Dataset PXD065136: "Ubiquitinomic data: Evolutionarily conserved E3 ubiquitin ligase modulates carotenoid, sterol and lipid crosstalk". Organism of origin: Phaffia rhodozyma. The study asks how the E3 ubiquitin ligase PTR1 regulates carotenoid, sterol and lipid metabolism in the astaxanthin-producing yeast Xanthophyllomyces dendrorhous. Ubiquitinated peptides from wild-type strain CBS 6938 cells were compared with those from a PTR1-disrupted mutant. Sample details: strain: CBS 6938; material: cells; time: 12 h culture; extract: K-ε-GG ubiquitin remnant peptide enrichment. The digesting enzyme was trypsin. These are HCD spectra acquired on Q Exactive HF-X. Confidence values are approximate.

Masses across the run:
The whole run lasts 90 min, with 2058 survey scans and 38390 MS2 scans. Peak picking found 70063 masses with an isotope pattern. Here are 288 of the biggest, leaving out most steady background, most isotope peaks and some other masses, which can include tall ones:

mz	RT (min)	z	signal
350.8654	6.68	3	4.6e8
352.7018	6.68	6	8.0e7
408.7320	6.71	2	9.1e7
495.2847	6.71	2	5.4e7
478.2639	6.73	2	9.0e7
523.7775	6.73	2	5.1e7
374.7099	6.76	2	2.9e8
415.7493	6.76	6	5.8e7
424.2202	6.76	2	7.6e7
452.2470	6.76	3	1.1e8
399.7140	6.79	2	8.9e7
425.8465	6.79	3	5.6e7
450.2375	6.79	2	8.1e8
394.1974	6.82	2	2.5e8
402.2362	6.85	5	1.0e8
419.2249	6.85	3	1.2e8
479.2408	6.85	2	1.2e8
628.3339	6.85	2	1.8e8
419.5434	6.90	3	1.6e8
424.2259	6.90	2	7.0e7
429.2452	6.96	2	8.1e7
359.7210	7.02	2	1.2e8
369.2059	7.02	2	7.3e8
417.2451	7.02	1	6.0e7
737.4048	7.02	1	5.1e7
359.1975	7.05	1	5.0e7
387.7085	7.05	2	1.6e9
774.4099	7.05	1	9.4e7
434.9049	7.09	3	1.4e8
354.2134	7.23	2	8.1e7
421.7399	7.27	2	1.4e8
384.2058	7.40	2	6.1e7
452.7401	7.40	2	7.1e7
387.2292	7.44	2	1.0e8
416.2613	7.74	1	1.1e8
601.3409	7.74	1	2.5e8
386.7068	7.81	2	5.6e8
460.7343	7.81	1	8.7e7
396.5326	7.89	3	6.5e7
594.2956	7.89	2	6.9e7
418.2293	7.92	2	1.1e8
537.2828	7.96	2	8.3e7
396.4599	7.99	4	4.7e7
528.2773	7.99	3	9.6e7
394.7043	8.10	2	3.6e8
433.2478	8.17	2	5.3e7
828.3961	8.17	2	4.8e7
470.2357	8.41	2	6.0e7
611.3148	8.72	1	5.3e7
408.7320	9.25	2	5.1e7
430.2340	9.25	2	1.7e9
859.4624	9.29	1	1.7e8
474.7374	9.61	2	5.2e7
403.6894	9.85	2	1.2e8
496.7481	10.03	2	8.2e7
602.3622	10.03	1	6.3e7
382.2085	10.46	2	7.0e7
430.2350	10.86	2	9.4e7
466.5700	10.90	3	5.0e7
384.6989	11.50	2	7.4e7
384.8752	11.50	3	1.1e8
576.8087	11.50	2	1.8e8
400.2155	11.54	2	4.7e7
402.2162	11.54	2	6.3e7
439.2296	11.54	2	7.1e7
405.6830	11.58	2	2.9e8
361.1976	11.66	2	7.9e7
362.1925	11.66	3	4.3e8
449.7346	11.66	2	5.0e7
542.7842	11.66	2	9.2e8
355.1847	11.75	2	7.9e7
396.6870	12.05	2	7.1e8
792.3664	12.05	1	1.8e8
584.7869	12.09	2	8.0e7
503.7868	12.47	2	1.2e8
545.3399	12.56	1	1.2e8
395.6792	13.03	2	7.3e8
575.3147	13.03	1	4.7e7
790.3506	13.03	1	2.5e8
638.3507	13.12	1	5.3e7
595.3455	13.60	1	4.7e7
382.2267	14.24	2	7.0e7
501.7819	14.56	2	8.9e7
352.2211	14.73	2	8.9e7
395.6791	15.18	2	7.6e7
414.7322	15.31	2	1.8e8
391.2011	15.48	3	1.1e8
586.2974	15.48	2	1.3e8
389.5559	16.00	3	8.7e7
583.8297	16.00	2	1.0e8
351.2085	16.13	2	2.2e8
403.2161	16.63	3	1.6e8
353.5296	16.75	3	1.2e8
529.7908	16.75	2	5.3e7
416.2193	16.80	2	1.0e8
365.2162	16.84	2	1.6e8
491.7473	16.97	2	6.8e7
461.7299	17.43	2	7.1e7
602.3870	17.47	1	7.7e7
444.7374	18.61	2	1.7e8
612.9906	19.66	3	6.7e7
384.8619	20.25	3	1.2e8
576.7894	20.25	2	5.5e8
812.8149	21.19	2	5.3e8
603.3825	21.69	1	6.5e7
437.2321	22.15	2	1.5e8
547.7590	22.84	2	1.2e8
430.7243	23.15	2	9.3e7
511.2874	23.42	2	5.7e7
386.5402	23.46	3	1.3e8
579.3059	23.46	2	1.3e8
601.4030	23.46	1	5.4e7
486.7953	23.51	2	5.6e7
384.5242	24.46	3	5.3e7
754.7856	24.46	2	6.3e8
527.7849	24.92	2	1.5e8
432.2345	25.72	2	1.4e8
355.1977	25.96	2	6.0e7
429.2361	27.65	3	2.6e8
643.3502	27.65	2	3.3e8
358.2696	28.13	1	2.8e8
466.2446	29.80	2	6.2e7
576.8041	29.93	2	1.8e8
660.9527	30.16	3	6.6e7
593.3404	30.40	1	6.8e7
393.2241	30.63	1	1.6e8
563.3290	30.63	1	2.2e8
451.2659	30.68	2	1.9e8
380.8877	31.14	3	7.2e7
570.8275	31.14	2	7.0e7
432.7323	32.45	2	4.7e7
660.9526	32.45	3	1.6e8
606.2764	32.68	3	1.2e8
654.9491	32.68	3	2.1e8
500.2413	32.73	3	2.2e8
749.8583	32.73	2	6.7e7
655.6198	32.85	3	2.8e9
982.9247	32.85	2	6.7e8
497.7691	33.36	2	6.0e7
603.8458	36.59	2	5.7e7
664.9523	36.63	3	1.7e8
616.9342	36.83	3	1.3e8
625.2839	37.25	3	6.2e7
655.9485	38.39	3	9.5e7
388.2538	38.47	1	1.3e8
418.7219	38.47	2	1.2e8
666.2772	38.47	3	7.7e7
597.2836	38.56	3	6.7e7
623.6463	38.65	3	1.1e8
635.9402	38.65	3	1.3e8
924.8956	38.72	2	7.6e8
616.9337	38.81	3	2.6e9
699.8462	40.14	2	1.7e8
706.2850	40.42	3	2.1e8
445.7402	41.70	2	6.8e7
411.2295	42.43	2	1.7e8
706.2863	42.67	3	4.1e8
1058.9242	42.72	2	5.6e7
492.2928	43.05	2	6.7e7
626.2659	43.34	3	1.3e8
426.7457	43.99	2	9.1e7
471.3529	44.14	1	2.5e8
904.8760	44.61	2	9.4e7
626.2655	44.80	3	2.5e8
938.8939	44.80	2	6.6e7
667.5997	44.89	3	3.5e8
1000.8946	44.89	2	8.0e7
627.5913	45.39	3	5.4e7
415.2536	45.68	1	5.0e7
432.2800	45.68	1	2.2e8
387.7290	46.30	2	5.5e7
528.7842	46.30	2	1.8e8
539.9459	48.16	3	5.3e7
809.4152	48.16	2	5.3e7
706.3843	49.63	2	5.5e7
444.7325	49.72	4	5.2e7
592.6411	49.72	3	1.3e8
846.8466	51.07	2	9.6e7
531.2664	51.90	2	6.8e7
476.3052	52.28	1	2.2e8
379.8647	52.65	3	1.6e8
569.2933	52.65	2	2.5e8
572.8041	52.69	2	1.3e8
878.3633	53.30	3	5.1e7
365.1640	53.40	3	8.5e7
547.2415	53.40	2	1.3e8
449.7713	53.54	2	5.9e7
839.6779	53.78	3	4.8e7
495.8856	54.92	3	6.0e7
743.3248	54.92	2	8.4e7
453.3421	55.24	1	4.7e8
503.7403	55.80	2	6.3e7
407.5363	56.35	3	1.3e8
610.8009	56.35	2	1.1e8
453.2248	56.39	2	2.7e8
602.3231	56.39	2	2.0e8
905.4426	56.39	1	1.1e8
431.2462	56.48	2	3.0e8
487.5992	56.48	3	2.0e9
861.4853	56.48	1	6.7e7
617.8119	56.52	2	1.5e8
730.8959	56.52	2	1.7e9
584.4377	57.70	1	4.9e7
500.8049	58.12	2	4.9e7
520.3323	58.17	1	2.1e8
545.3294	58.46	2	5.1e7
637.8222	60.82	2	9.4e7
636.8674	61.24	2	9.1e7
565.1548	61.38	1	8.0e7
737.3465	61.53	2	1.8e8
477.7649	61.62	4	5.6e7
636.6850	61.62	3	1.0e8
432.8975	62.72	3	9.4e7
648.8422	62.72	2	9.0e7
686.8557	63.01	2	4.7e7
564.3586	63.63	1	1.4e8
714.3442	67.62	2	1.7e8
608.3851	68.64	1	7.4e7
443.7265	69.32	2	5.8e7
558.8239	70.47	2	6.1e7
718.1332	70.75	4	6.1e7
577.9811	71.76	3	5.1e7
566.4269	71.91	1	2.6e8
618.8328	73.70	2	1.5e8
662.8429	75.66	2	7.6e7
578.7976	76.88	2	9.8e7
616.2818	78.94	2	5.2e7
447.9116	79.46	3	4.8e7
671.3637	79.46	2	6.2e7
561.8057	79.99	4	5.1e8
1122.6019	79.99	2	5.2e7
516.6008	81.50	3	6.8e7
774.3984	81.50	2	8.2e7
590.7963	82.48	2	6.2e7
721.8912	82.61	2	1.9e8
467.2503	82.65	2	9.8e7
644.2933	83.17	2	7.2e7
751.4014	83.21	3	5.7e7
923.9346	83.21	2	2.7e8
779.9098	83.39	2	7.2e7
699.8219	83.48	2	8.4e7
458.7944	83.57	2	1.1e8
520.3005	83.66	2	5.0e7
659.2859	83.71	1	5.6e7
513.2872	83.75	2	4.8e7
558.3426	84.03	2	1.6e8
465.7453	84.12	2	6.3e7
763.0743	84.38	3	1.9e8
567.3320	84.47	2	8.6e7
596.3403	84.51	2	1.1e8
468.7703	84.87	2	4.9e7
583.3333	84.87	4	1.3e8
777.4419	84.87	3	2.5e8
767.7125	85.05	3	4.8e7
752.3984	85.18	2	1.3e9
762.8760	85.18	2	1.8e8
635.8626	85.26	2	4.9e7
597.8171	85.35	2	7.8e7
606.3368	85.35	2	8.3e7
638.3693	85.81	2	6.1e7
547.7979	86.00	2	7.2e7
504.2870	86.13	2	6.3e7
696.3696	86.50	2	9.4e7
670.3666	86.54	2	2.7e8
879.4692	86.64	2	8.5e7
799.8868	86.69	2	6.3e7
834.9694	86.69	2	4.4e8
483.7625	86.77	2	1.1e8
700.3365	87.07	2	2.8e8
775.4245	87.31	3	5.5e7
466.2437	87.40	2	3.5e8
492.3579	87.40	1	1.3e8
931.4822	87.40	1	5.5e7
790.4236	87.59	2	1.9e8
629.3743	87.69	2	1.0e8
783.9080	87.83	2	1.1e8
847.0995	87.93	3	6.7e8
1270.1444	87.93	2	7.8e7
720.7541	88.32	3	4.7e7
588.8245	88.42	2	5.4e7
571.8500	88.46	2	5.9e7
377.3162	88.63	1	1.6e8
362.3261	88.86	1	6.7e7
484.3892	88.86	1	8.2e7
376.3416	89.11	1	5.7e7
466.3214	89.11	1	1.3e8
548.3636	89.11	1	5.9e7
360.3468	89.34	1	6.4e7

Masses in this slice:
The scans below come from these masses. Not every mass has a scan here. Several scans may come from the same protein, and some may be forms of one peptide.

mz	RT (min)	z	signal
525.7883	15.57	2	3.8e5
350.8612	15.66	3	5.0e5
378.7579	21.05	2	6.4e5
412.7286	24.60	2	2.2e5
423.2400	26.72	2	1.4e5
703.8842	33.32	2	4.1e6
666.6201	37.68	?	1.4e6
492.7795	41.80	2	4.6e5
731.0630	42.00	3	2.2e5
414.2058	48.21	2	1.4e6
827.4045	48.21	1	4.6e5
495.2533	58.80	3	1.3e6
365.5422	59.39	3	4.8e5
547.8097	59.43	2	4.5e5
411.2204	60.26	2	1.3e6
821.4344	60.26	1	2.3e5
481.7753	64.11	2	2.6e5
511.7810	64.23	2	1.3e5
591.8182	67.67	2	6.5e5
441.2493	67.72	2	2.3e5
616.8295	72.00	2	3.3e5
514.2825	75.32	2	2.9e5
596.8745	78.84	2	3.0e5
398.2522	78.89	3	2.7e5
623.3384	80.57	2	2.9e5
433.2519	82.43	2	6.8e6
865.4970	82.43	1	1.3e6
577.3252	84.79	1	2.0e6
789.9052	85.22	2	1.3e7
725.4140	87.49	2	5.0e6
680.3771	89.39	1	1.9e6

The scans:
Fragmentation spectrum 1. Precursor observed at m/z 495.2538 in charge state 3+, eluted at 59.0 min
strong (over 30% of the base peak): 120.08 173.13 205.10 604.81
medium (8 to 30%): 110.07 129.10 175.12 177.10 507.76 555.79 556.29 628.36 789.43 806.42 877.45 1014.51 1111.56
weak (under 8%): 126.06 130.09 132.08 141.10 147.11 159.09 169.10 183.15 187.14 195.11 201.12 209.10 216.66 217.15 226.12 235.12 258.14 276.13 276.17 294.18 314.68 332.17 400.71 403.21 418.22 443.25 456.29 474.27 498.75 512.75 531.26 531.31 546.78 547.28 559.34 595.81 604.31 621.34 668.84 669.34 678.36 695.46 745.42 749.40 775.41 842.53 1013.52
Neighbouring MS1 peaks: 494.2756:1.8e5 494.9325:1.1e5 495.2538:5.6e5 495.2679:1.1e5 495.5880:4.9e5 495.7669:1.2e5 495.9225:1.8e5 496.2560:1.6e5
Proposed peptides:
1. FGAPPHAGAGFGLER: 0.99
From: Aspartate--tRNA ligase, cytoplasmic (A0A0F7SGA7, Phaffia rhodozyma)
Explained peaks:
175.12,y1
474.27,y4
621.34,y5
678.36,y6
749.40,y7
806.42,y8
877.45,y9
1014.51,y10
507.76,y10^2
1111.56,y11
556.29,y11^2
604.81,y12^2
668.84,y14^2
205.10,b2
276.13,b3
604.31,y5-NH3
498.75,y10-H2O^2
547.28,y11-H2O^2
595.81,y12-H2O^2
177.10,a2
141.10,internal AP-CO
169.10,internal AP
195.11,internal PP
209.10,internal HA
226.12,internal GAP
235.12,internal PH
332.17,internal PPH
403.21,internal APPH
531.26,internal PPHAGA
110.07,H immonium
120.08,F immonium
669.34,y14^2 M+1

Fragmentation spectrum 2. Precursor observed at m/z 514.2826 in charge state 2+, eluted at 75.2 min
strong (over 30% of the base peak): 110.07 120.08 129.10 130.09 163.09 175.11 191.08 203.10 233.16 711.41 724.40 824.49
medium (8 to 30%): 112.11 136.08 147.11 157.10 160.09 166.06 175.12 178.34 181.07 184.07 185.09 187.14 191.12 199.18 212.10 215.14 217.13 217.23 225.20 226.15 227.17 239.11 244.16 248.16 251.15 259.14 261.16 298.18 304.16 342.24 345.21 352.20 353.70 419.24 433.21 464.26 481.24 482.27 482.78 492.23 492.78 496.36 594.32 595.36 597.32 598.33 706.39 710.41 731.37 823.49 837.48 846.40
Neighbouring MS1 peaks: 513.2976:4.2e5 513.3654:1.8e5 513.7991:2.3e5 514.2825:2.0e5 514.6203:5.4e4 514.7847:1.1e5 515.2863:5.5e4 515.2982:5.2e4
Proposed peptides:
1. [+43.0058]-FIEIHTPK: 0.90
From: Aspartate--tRNA ligase, cytoplasmic (A0A0F7SGA7, Phaffia rhodozyma)
Explained peaks:
147.11,y1
244.16,y2
345.21,y3
482.27,y4
595.36,y5
724.40,y6
837.48,y7
419.24,y7^2
191.08,b1
304.16,b2
433.21,b3
129.10,y1-H2O
130.09,y1-NH3
226.15,y2-H2O
464.26,y4-H2O
706.39,y6-H2O
353.70,y6-H2O^2
163.09,a1
239.11,internal HT
251.15,internal IH
352.20,internal IHT
481.24,internal EIHT
110.07,H immonium
120.08,F immonium

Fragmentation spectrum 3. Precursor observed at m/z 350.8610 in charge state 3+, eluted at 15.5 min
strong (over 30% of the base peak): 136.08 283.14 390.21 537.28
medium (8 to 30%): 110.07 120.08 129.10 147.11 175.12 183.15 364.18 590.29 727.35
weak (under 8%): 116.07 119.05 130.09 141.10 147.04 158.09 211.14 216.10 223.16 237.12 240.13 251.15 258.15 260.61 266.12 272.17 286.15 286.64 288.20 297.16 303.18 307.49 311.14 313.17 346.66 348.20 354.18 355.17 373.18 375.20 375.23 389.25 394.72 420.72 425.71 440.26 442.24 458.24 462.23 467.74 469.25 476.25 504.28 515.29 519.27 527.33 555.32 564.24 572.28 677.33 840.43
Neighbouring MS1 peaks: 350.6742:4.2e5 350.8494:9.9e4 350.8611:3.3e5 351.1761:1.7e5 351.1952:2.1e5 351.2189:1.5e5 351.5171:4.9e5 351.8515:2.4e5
Proposed peptides:
1. LPLHQSAER: 0.99
From: Aspartate--tRNA ligase, cytoplasmic (A0A0F7SGA7, Phaffia rhodozyma)
Explained peaks:
175.12,y1
375.20,y3
462.23,y4
590.29,y5
727.35,y6
364.18,y6^2
840.43,y7
420.72,y7^2
469.25,y8^2
313.17,y8^3
211.14,b2
158.09,y1-NH3
286.15,y2-H2O
572.28,y5-H2O
286.64,y5-H2O^2
355.17,y6-H2O^2
183.15,a2
348.20,internal PLH
110.07,H immonium

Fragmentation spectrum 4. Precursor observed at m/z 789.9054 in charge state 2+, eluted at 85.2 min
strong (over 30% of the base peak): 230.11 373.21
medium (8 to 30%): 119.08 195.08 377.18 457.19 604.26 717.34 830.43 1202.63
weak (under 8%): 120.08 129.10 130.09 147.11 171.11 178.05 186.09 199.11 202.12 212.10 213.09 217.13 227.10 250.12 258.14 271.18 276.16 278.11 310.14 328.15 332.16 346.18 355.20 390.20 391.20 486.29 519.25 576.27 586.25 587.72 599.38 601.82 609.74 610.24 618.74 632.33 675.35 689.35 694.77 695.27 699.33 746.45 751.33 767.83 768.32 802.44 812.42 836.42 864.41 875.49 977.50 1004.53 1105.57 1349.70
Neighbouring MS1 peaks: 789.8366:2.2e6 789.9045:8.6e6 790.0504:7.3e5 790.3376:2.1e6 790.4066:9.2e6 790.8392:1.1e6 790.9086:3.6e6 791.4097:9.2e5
Proposed peptides:
1. TQFPTEEFLIPEK: 0.99
From: Aspartate--tRNA ligase, cytoplasmic (A0A0F7SGA7, Phaffia rhodozyma)
Explained peaks:
147.11,y1
276.16,y2
373.21,y3
486.29,y4
599.38,y5
746.45,y6
875.49,y7
1004.53,y8
1105.57,y9
1202.63,y10
601.82,y10^2
1349.70,y11
675.35,y11^2
230.11,b2
377.18,b3
129.10,y1-H2O
130.09,y1-NH3
258.14,y2-H2O
355.20,y3-H2O
212.10,b2-H2O
213.09,b2-NH3
202.12,a2
171.11,internal PT-CO
199.11,internal PT
227.10,internal PE
310.14,internal PTE-H2O
328.15,internal PTE
346.18,internal FPT
390.20,internal EFL
457.19,internal PTEE
519.25,internal EEFL
604.26,internal PTEEF
717.34,internal PTEEFL
120.08,F immonium

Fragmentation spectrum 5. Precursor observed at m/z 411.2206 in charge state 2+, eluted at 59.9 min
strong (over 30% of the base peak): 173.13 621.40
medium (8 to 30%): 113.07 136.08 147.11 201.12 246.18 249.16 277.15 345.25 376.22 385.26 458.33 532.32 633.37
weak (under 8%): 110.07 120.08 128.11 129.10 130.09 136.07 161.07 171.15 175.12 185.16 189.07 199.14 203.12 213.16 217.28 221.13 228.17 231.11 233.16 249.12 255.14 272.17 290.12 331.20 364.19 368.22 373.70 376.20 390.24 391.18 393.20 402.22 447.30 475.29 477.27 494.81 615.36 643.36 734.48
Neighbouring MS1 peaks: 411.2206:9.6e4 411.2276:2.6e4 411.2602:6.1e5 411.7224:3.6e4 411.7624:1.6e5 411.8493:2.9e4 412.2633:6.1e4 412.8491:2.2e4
Proposed peptides:
1. GMTFLPR: 0.99
From: Coronin (A0A0F7SSY7, Phaffia rhodozyma)
Explained peaks:
175.12,y1
272.17,y2
385.26,y3
532.32,y4
633.37,y5
189.07,b2
290.12,b3
255.14,y2-NH3
615.36,y5-H2O
373.70,y6-H2O^2
161.07,a2
402.22,precursor-H2O^2
120.08,F immonium
Probably co-isolated: SLYLVVK, 2+, precursor 411.26. Ions: y1 147.11, b2 201.12, y2 246.18, y3 345.25, b3 364.19, y4 458.33, b4 477.27, y5 621.40, y6 734.48

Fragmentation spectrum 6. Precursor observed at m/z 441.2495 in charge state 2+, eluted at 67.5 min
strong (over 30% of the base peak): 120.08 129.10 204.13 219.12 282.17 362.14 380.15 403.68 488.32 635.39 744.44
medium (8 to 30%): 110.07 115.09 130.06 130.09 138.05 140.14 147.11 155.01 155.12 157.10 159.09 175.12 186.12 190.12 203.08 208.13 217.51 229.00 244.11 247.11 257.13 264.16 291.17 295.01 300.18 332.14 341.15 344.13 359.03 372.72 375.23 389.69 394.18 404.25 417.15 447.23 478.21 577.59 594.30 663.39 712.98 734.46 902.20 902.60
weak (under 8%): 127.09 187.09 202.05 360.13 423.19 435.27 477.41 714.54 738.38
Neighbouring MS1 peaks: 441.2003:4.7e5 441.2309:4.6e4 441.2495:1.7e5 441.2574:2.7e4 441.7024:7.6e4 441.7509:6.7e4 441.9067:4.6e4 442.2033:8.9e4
Proposed peptides:
1. M[+15.9949]VFLSLR: 0.99
From: Aspartate--tRNA ligase, cytoplasmic (A0A0F7SGA7, Phaffia rhodozyma)
Explained peaks:
175.12,y1
375.23,y3
488.32,y4
635.39,y5
734.46,y6
247.11,b2
394.18,b3
219.12,a2
120.08,F immonium

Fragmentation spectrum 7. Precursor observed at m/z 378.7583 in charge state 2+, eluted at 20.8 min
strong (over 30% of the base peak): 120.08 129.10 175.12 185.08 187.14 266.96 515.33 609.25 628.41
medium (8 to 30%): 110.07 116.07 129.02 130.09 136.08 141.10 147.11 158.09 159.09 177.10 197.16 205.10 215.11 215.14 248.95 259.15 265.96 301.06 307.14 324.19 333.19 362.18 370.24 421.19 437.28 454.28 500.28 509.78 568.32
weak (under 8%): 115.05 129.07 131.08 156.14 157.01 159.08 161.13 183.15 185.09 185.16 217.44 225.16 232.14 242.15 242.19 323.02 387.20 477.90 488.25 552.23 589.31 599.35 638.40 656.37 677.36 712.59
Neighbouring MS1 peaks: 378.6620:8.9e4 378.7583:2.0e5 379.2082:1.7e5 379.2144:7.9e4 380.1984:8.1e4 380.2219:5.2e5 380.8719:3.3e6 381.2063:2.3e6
Proposed peptides:
1. KLGALVR: 0.40
2. KIVAIGR: 0.20
Another sequence also explains some of the peaks.
From: Aspartate--tRNA ligase, cytoplasmic (A0A0F7SGA7, Phaffia rhodozyma), if the peptide is right
Explained peaks for the first candidate:
175.12,y1
515.33,y5
628.41,y6
242.19,b2
370.24,b4
158.09,y1-NH3
225.16,b2-NH3
242.15,internal LGA

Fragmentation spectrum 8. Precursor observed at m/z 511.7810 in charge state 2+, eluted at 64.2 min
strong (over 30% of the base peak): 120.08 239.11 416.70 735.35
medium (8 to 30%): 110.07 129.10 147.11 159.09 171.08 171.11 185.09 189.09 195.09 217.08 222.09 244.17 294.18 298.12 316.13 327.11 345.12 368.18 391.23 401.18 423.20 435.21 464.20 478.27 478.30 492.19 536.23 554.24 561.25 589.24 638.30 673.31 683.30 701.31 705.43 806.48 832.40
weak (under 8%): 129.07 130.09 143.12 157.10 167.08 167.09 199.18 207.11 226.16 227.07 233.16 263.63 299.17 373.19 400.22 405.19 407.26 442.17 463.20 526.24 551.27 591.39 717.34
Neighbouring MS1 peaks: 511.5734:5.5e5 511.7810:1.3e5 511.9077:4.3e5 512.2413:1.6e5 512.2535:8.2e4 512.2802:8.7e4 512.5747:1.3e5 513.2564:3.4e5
Proposed peptides:
1. TDTNLAIFK: 0.99
From: Aspartate--tRNA ligase, cytoplasmic (A0A0F7SGA7, Phaffia rhodozyma)
Explained peaks:
147.11,y1
294.18,y2
407.26,y3
478.30,y4
591.39,y5
705.43,y6
806.48,y7
217.08,b2
129.10,y1-H2O
130.09,y1-NH3
189.09,a2
299.17,internal NLA
400.22,internal TNLA
120.08,F immonium
Probably co-isolated: THPSMFPPSC[+57.0215]FPK, 3+, precursor 511.57. Ions: b2 239.11, y2 244.17, y3 391.23, b4 423.20, y4 551.27, b5 554.24, y5 638.30, b6 701.31, y6 735.35, y7 832.40

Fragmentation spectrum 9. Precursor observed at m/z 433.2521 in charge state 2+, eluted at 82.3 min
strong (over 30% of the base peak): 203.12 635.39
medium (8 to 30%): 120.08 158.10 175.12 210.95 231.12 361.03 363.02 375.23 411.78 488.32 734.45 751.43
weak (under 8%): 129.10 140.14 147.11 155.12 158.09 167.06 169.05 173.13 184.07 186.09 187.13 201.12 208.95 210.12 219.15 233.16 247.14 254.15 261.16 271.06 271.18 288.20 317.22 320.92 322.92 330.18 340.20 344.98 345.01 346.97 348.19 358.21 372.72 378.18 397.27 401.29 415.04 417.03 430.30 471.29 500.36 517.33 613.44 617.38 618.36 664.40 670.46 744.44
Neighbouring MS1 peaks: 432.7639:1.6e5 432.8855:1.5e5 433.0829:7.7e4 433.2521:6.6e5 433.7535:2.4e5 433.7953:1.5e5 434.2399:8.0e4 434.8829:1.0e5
Against scan 6, the neutral mass is about 15.99 Da lighter. The peaks in common include scan 6's y1, y3, y4, y5 and y6. Moved by the same mass: that scan's b2 to 231.12, b3 to 378.18.
Proposed peptides:
1. MVFLSLR: 0.99
From: Aspartate--tRNA ligase, cytoplasmic (A0A0F7SGA7, Phaffia rhodozyma)
Explained peaks:
175.12,y1
288.20,y2
375.23,y3
488.32,y4
635.39,y5
734.45,y6
231.12,b2
378.18,b3
158.09,y1-NH3
271.18,y2-NH3
358.21,y3-NH3
471.29,y4-NH3
617.38,y5-H2O
618.36,y5-NH3
203.12,a2
173.13,internal LS-CO
201.12,internal LS
219.15,internal VF-CO
233.16,internal FL-CO
247.14,internal VF
261.16,internal FL
330.18,internal FLS-H2O
348.19,internal FLS
120.08,F immonium

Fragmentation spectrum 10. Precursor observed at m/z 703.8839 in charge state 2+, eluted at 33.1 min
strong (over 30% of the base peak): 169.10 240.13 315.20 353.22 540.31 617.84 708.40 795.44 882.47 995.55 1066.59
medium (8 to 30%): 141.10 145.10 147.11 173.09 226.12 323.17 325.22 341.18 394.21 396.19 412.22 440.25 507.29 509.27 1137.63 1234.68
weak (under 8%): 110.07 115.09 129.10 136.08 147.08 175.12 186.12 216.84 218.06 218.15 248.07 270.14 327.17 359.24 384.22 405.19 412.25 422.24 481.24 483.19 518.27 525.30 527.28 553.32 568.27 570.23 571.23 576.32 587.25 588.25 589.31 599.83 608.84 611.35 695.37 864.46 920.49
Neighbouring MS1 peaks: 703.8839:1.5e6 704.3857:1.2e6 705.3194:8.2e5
Proposed peptides:
1. TAPAALSSPAPQPAK: 0.99
From: Coronin (A0A0F7SSY7, Phaffia rhodozyma)
Explained peaks:
147.11,y1
218.15,y2
315.20,y3
540.31,y5
611.35,y6
708.40,y7
795.44,y8
882.47,y9
995.55,y10
1066.59,y11
1137.63,y12
1234.68,y13
617.84,y13^2
173.09,b2
270.14,b3
341.18,b4
412.22,b5
525.30,b6
129.10,y1-H2O
864.46,y9-H2O
608.84,y13-H2O^2
323.17,b4-H2O
394.21,b5-H2O
507.29,b6-H2O
145.10,a2
384.22,a5
695.37,precursor-NH3^2
141.10,internal AP-CO
169.10,internal AP
226.12,internal PQ
240.13,internal APA
353.22,internal PAAL
440.25,internal PAALS
527.28,internal PAALSS

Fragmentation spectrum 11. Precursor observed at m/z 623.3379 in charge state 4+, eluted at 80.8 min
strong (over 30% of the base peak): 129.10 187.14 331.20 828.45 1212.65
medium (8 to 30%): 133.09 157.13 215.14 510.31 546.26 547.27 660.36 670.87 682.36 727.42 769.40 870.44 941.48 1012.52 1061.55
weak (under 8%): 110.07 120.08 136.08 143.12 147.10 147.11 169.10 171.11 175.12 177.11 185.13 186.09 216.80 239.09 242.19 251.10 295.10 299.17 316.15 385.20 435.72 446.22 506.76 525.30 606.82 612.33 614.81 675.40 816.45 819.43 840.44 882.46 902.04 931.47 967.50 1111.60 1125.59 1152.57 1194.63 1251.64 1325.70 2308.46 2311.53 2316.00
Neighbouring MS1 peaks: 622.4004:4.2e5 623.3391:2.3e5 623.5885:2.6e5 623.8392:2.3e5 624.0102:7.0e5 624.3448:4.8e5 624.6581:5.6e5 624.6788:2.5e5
Proposed peptides:
1. IGQVLFHPTASNVLAATSGDHVVR at M+1: 0.90
From: Coronin (A0A0F7SSY7, Phaffia rhodozyma)
Explained peaks:
175.12,y1
510.31,y4
682.36,y6
769.40,y7
385.20,y7^2
870.44,y8
435.72,y8^2
941.48,y9
1012.52,y10
506.76,y10^2
171.11,b2
299.17,b3
143.12,a2
110.07,H immonium
120.08,F immonium

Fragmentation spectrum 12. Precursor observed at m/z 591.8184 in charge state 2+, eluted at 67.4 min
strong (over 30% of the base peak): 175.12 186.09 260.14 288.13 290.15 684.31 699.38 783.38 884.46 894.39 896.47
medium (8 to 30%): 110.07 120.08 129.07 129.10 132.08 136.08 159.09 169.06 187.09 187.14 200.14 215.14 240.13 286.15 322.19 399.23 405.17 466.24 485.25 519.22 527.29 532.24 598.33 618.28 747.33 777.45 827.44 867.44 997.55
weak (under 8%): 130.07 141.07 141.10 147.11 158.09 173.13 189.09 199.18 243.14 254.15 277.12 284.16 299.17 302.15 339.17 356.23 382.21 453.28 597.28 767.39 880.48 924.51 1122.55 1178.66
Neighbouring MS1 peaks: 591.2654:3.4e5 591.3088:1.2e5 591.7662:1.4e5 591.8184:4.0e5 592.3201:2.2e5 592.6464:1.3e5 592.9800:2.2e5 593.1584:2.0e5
Proposed peptides:
1. ANIGQTIYFR: 0.99
From: Aspartate--tRNA ligase, cytoplasmic (A0A0F7SGA7, Phaffia rhodozyma)
Explained peaks:
175.12,y1
322.19,y2
485.25,y3
598.33,y4
699.38,y5
827.44,y6
884.46,y7
997.55,y8
186.09,b2
299.17,b3
867.44,y7-NH3
169.06,b2-NH3
339.17,b4-NH3
466.24,b5-H2O
158.09,a2
120.08,F immonium
136.08,Y immonium

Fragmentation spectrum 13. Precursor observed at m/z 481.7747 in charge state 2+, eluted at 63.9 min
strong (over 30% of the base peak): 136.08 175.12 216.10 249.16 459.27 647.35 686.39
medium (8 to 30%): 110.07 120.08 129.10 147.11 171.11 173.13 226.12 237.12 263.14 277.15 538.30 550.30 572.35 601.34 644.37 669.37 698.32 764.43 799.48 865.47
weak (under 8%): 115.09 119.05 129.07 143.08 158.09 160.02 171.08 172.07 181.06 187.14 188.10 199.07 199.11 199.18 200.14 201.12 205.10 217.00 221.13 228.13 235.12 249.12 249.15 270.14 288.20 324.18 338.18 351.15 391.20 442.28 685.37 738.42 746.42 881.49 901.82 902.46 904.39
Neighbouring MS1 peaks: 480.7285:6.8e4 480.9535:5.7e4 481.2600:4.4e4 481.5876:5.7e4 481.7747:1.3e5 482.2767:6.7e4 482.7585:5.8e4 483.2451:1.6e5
Proposed peptides:
1. YLNLGNIR: 0.99
From: Aspartate--tRNA ligase, cytoplasmic (A0A0F7SGA7, Phaffia rhodozyma)
Explained peaks:
175.12,y1
288.20,y2
459.27,y4
572.35,y5
686.39,y6
799.48,y7
277.15,b2
391.20,b3
158.09,y1-NH3
669.37,y6-NH3
249.16,a2
171.11,internal LG
172.07,internal GN
200.14,internal LN-CO
228.13,internal LN
136.08,Y immonium

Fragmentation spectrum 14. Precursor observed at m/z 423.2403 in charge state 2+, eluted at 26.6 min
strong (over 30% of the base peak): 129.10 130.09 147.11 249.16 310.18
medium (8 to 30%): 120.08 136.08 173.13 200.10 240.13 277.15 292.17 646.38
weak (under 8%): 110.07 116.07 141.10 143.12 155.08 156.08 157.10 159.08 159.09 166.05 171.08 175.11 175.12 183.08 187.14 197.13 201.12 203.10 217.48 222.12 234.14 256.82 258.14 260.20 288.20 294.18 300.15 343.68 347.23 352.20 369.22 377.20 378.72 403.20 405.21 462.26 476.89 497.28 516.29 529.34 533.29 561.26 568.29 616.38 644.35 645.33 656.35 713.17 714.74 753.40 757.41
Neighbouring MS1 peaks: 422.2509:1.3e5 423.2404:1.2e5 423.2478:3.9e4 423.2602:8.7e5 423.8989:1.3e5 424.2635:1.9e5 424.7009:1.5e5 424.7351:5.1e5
Proposed peptides:
1. AQLADISK: 0.95
From: Aspartate--tRNA ligase, cytoplasmic (A0A0F7SGA7, Phaffia rhodozyma)
Explained peaks:
147.11,y1
234.14,y2
347.23,y3
462.26,y4
533.29,y5
646.38,y6
200.10,b2
129.10,y1-H2O
130.09,y1-NH3
258.14,y5-H2O^2
757.41,y7-NH3
378.72,y7-H2O^2
183.08,b2-NH3
300.15,internal LAD

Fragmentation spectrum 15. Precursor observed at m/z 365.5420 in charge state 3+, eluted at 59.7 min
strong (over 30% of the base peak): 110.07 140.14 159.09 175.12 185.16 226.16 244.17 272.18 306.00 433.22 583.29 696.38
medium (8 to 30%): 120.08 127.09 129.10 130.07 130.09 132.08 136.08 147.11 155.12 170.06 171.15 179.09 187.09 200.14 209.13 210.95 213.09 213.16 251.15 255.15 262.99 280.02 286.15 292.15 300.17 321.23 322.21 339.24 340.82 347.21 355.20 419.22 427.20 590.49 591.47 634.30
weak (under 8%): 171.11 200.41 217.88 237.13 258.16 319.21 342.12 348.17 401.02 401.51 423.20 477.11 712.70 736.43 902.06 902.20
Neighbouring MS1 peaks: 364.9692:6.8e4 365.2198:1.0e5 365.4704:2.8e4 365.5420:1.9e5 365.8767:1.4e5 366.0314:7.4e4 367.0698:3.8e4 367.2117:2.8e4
Proposed peptides:
1. LVWLGVHDR: 0.99
From: Coronin (A0A0F7SSY7, Phaffia rhodozyma)
Explained peaks:
175.12,y1
427.20,y3
583.29,y5
292.15,y5^2
696.38,y6
213.16,b2
433.22,y7-NH3^2
185.16,a2
110.07,H immonium
159.09,W immonium

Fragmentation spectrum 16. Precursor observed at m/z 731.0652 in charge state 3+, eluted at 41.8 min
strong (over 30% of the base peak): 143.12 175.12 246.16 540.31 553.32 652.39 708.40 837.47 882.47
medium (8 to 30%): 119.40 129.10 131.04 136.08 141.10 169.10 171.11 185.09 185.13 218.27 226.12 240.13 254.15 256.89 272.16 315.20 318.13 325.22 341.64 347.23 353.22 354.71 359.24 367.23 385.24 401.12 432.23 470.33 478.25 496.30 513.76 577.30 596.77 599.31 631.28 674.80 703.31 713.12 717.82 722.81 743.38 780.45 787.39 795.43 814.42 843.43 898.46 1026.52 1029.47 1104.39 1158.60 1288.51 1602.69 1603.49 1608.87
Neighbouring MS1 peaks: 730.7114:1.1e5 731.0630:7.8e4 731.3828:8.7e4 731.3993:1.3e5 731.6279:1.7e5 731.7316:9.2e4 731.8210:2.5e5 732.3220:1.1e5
Compared with scan 10, this peptide measures about 784.42 Da heavier. Recurring here: that scan's y3, y5, y7, y8 and y9.
Proposed peptides:
1. AVPSTSK[+114.0429]TAPAALSSPAPQPAK: 0.85
From: Coronin (A0A0F7SSY7, Phaffia rhodozyma)
Explained peaks:
315.20,y3
540.31,y5
708.40,y7
354.71,y7^2
795.43,y8
882.47,y9
171.11,b2
129.10,y1-H2O
143.12,a2

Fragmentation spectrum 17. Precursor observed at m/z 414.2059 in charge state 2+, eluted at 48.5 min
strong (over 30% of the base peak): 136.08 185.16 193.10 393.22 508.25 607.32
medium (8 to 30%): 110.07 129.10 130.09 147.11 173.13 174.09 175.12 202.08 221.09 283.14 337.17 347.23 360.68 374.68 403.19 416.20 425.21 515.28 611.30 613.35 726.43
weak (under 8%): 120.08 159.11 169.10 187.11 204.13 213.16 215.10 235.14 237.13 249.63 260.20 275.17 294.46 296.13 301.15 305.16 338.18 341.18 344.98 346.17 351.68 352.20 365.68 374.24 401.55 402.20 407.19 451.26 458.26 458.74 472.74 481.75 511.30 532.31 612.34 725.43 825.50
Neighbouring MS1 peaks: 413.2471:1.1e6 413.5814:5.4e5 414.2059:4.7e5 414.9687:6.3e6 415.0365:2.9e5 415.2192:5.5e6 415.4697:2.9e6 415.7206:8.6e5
Proposed peptides:
1. GYVDAFR: 0.95
From: Aspartate--tRNA ligase, cytoplasmic (A0A0F7SGA7, Phaffia rhodozyma)
Explained peaks:
175.12,y1
393.22,y3
508.25,y4
607.32,y5
221.09,b2
305.16,y2-NH3
193.10,a2
187.11,internal VD-CO
215.10,internal VD
120.08,F immonium
136.08,Y immonium
Probably co-isolated: LVNSVLTHVAGK, 3+, precursor 413.25. Ions: y1 147.11, y2 204.13, b2 213.16, y3 275.17, y4 374.24, y5 511.30, y6 612.34, y7 725.43

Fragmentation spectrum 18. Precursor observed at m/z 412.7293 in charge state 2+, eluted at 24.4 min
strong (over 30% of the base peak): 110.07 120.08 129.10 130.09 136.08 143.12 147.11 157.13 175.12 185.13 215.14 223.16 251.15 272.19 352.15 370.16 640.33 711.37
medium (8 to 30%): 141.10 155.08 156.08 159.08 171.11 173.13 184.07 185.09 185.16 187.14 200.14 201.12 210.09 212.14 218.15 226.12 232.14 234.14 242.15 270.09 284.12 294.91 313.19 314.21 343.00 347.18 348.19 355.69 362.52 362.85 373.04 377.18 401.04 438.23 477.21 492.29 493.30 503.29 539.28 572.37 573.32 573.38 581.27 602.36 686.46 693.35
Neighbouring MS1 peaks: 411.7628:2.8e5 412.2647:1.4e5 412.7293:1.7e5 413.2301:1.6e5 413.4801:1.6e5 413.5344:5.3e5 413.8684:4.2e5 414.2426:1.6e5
Proposed peptides:
1. IATTGFSK: 0.99
From: Coronin (A0A0F7SSY7, Phaffia rhodozyma)
Explained peaks:
147.11,y1
234.14,y2
438.23,y4
539.28,y5
640.33,y6
711.37,y7
185.13,b2
129.10,y1-H2O
130.09,y1-NH3
693.35,y7-H2O
347.18,y7-H2O^2
157.13,a2
120.08,F immonium

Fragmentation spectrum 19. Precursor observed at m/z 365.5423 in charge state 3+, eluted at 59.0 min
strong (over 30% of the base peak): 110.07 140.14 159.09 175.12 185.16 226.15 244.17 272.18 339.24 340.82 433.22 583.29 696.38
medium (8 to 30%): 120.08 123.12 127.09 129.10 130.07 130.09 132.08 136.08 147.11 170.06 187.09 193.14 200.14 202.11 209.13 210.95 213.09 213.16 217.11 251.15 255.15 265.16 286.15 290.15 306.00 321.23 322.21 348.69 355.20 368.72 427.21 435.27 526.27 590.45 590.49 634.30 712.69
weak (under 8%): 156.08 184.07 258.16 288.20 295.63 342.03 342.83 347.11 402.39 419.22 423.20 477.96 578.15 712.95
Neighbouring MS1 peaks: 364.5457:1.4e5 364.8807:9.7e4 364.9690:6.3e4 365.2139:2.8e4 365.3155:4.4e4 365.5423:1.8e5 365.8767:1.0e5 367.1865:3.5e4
The same precursor as scan 15. Recurring here: that scan's b2, y1, y3, y5 and y6.
Proposed peptides:
1. LVWLGVHDR: 0.99
From: Coronin (A0A0F7SSY7, Phaffia rhodozyma)
Explained peaks:
175.12,y1
290.15,y2
427.21,y3
526.27,y4
583.29,y5
696.38,y6
348.69,y6^2
213.16,b2
433.22,y7-NH3^2
185.16,a2
110.07,H immonium
159.09,W immonium

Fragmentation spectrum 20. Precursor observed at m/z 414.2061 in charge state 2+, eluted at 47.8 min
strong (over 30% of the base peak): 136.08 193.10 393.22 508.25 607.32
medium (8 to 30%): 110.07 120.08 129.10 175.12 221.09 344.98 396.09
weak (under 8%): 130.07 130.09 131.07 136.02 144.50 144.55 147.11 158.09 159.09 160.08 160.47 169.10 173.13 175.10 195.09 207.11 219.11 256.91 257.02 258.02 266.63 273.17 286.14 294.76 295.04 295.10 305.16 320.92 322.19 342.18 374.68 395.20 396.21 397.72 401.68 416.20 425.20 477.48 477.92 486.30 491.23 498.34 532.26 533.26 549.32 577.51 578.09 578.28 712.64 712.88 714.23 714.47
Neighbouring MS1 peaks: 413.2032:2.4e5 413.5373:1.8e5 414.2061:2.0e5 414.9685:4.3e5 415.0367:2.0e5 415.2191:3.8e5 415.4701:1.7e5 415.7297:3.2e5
The same precursor as scan 17. Recurring here: scan 17's b2, y1, y3, y4 and y5.
Proposed peptides:
1. GYVDAFR: 0.99
From: Aspartate--tRNA ligase, cytoplasmic (A0A0F7SGA7, Phaffia rhodozyma)
Explained peaks:
175.12,y1
322.19,y2
393.22,y3
508.25,y4
607.32,y5
221.09,b2
158.09,y1-NH3
305.16,y2-NH3
491.23,y4-NH3
193.10,a2
219.11,internal AF
286.14,internal VDA
120.08,F immonium
136.08,Y immonium

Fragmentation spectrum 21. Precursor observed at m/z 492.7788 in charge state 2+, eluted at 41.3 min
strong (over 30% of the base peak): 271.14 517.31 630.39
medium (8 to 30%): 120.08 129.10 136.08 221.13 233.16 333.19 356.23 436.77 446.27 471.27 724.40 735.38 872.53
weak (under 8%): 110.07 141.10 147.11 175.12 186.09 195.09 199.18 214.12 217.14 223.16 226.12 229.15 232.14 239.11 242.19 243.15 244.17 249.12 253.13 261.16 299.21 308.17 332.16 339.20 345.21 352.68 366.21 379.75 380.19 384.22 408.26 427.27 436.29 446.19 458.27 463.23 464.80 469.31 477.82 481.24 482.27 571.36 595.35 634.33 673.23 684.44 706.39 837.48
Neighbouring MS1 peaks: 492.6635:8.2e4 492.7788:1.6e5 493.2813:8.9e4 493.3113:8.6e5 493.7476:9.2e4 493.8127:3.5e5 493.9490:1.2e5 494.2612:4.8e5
Against scan 2, this peptide measures about 43.01 Da lighter. Shared peaks include scan 2's y1, y2, y3, y4, y5, y6 and y7. Shifted by that mass: scan 2's b2 to 261.16.
Proposed peptides:
1. FIEIHTPK: 0.99
From: Aspartate--tRNA ligase, cytoplasmic (A0A0F7SGA7, Phaffia rhodozyma)
Explained peaks:
147.11,y1
244.17,y2
345.21,y3
482.27,y4
595.35,y5
724.40,y6
837.48,y7
261.16,b2
129.10,y1-H2O
706.39,y6-H2O
233.16,a2
110.07,H immonium
120.08,F immonium

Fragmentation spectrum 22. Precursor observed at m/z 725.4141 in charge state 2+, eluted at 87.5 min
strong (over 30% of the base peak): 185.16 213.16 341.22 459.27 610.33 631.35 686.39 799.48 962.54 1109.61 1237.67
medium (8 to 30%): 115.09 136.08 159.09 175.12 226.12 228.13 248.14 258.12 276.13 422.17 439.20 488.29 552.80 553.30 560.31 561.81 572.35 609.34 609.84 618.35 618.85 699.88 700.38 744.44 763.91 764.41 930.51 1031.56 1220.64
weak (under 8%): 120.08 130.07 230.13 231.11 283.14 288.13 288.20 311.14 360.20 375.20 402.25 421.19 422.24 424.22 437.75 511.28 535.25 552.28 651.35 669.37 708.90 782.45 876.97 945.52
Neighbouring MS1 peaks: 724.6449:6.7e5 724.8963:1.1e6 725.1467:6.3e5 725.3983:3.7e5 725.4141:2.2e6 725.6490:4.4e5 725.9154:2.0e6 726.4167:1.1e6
Against scan 13, this peptide measures about 487.28 Da heavier. Shared peaks include that scan's y1, y2, y4, y5, y6 and y7.
Proposed peptides:
1. IVQFYLNLGNIR: 0.99
From: Aspartate--tRNA ligase, cytoplasmic (A0A0F7SGA7, Phaffia rhodozyma)
Explained peaks:
175.12,y1
288.20,y2
402.25,y3
459.27,y4
572.35,y5
686.39,y6
799.48,y7
962.54,y8
1109.61,y9
1237.67,y10
213.16,b2
341.22,b3
488.29,b4
651.35,b5
669.37,y6-NH3
782.45,y7-NH3
945.52,y8-NH3
1220.64,y10-NH3
1031.56,b9-NH3
185.16,a2
228.13,internal VQ
248.14,internal QF-CO
276.13,internal QF
283.14,internal FY-CO
311.14,internal FY
375.20,internal VQF
424.22,internal FYL
439.20,internal QFY
552.28,internal QFYL
120.08,F immonium
136.08,Y immonium
Probably co-isolated: LVRPSSPHFTIYQPQITWLASIANR, 4+, precursor 724.65. Ions: y3 360.20, y5 560.31, y6 631.35, y7 744.44, y8 930.51

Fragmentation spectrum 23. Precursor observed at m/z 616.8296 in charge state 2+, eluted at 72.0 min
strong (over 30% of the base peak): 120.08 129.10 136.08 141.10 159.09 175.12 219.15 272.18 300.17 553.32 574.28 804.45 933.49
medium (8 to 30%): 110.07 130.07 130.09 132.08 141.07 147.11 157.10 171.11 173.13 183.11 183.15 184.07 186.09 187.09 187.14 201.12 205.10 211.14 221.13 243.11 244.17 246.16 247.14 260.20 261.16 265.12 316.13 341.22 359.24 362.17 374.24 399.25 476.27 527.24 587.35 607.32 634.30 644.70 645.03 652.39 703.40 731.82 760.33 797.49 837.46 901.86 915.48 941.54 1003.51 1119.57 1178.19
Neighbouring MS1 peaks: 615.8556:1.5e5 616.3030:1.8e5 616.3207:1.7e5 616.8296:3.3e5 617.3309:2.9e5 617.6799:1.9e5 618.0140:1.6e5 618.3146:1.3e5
Proposed peptides:
1. IWETGGLSEIK: 0.99
From: Coronin (A0A0F7SSY7, Phaffia rhodozyma)
Explained peaks:
147.11,y1
260.20,y2
476.27,y4
703.40,y7
804.45,y8
933.49,y9
1119.57,y10
300.17,b2
129.10,y1-H2O
130.09,y1-NH3
915.48,y9-H2O
272.18,a2
159.09,W immonium

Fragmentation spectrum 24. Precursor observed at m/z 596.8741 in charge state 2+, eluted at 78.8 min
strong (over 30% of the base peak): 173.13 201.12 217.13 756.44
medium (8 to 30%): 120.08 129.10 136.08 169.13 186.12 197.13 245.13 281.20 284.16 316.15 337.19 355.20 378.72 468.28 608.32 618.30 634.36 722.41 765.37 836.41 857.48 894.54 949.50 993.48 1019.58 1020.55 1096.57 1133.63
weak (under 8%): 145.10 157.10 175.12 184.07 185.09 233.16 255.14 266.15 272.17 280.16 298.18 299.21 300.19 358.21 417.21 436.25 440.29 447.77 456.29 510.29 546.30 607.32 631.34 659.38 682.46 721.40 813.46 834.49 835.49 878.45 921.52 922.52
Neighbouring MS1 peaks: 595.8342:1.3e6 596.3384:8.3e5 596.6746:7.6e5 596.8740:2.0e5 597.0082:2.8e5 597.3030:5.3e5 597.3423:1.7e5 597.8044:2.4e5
Proposed peptides:
1. GKLPDILPLAR: 0.90
From: Coronin (A0A0F7SSY7, Phaffia rhodozyma)
Explained peaks:
175.12,y1
456.29,y4
682.46,y6
894.54,y8
447.77,y8^2
186.12,b2
299.21,b3
281.20,b3-H2O
Probably co-isolated: TVDLFTMNPR, 2+, precursor 597.30. Ions: b2 201.12, b3 316.15, y5 618.30, y6 765.37, y7 878.45, y8 993.48

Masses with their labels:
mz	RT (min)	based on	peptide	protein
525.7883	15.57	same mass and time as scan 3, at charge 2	LPLHQSAER	Aspartate--tRNA ligase, cytoplasmic (A0A0F7SGA7)
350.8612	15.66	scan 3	LPLHQSAER	Aspartate--tRNA ligase, cytoplasmic (A0A0F7SGA7)
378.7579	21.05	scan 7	KLGALVR (only a guess)	Aspartate--tRNA ligase, cytoplasmic (A0A0F7SGA7), if the peptide is right
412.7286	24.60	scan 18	IATTGFSK	Coronin (A0A0F7SSY7)
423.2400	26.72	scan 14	AQLADISK	Aspartate--tRNA ligase, cytoplasmic (A0A0F7SGA7)
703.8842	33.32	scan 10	TAPAALSSPAPQPAK	Coronin (A0A0F7SSY7)
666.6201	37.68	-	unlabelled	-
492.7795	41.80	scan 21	FIEIHTPK	Aspartate--tRNA ligase, cytoplasmic (A0A0F7SGA7)
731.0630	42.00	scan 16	AVPSTSK[+114.0429]TAPAALSSPAPQPAK	Coronin (A0A0F7SSY7)
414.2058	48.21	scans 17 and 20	GYVDAFR	Aspartate--tRNA ligase, cytoplasmic (A0A0F7SGA7)
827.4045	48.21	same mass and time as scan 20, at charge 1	GYVDAFR	Aspartate--tRNA ligase, cytoplasmic (A0A0F7SGA7)
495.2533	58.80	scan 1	FGAPPHAGAGFGLER	Aspartate--tRNA ligase, cytoplasmic (A0A0F7SGA7)
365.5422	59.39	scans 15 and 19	LVWLGVHDR	Coronin (A0A0F7SSY7)
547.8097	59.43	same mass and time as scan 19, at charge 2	LVWLGVHDR	Coronin (A0A0F7SSY7)
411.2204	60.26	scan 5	GMTFLPR	Coronin (A0A0F7SSY7)
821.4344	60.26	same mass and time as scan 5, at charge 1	GMTFLPR	Coronin (A0A0F7SSY7)
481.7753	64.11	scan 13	YLNLGNIR	Aspartate--tRNA ligase, cytoplasmic (A0A0F7SGA7)
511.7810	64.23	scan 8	TDTNLAIFK	Aspartate--tRNA ligase, cytoplasmic (A0A0F7SGA7)
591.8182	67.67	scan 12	ANIGQTIYFR	Aspartate--tRNA ligase, cytoplasmic (A0A0F7SGA7)
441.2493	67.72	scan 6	M[+15.9949]VFLSLR	Aspartate--tRNA ligase, cytoplasmic (A0A0F7SGA7)
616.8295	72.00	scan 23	IWETGGLSEIK	Coronin (A0A0F7SSY7)
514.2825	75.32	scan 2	[+43.0058]-FIEIHTPK	Aspartate--tRNA ligase, cytoplasmic (A0A0F7SGA7)
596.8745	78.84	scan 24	GKLPDILPLAR	Coronin (A0A0F7SSY7)
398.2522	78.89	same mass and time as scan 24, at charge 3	GKLPDILPLAR	Coronin (A0A0F7SSY7)
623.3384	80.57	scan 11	IGQVLFHPTASNVLAATSGDHVVR at M+1	Coronin (A0A0F7SSY7)
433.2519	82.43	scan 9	MVFLSLR	Aspartate--tRNA ligase, cytoplasmic (A0A0F7SGA7)
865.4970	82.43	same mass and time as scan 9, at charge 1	MVFLSLR	Aspartate--tRNA ligase, cytoplasmic (A0A0F7SGA7)
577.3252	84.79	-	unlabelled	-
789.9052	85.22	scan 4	TQFPTEEFLIPEK	Aspartate--tRNA ligase, cytoplasmic (A0A0F7SGA7)
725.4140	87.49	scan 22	IVQFYLNLGNIR	Aspartate--tRNA ligase, cytoplasmic (A0A0F7SGA7)
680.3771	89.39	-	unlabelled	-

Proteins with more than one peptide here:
- Scans 1, 2, 3, 4, 6, 8, 9, 12, 13, 14, 17, 20, 21 and 22: 11 peptides of Aspartate--tRNA ligase, cytoplasmic (A0A0F7SGA7, Phaffia rhodozyma). These scans cover residues 79-87, 93-110, 123-129, 245-253, 271-278, 386-398 and 516-549 of its 563 residues. Scan 7 may belong here too.
- Scans 5, 10, 11, 15, 16, 18, 19, 23 and 24: 8 peptides of Coronin (A0A0F7SSY7, Phaffia rhodozyma). These scans cover residues 77-87, 151-174, 242-258, 266-276, 332-338 and 426-447 of its 573 residues.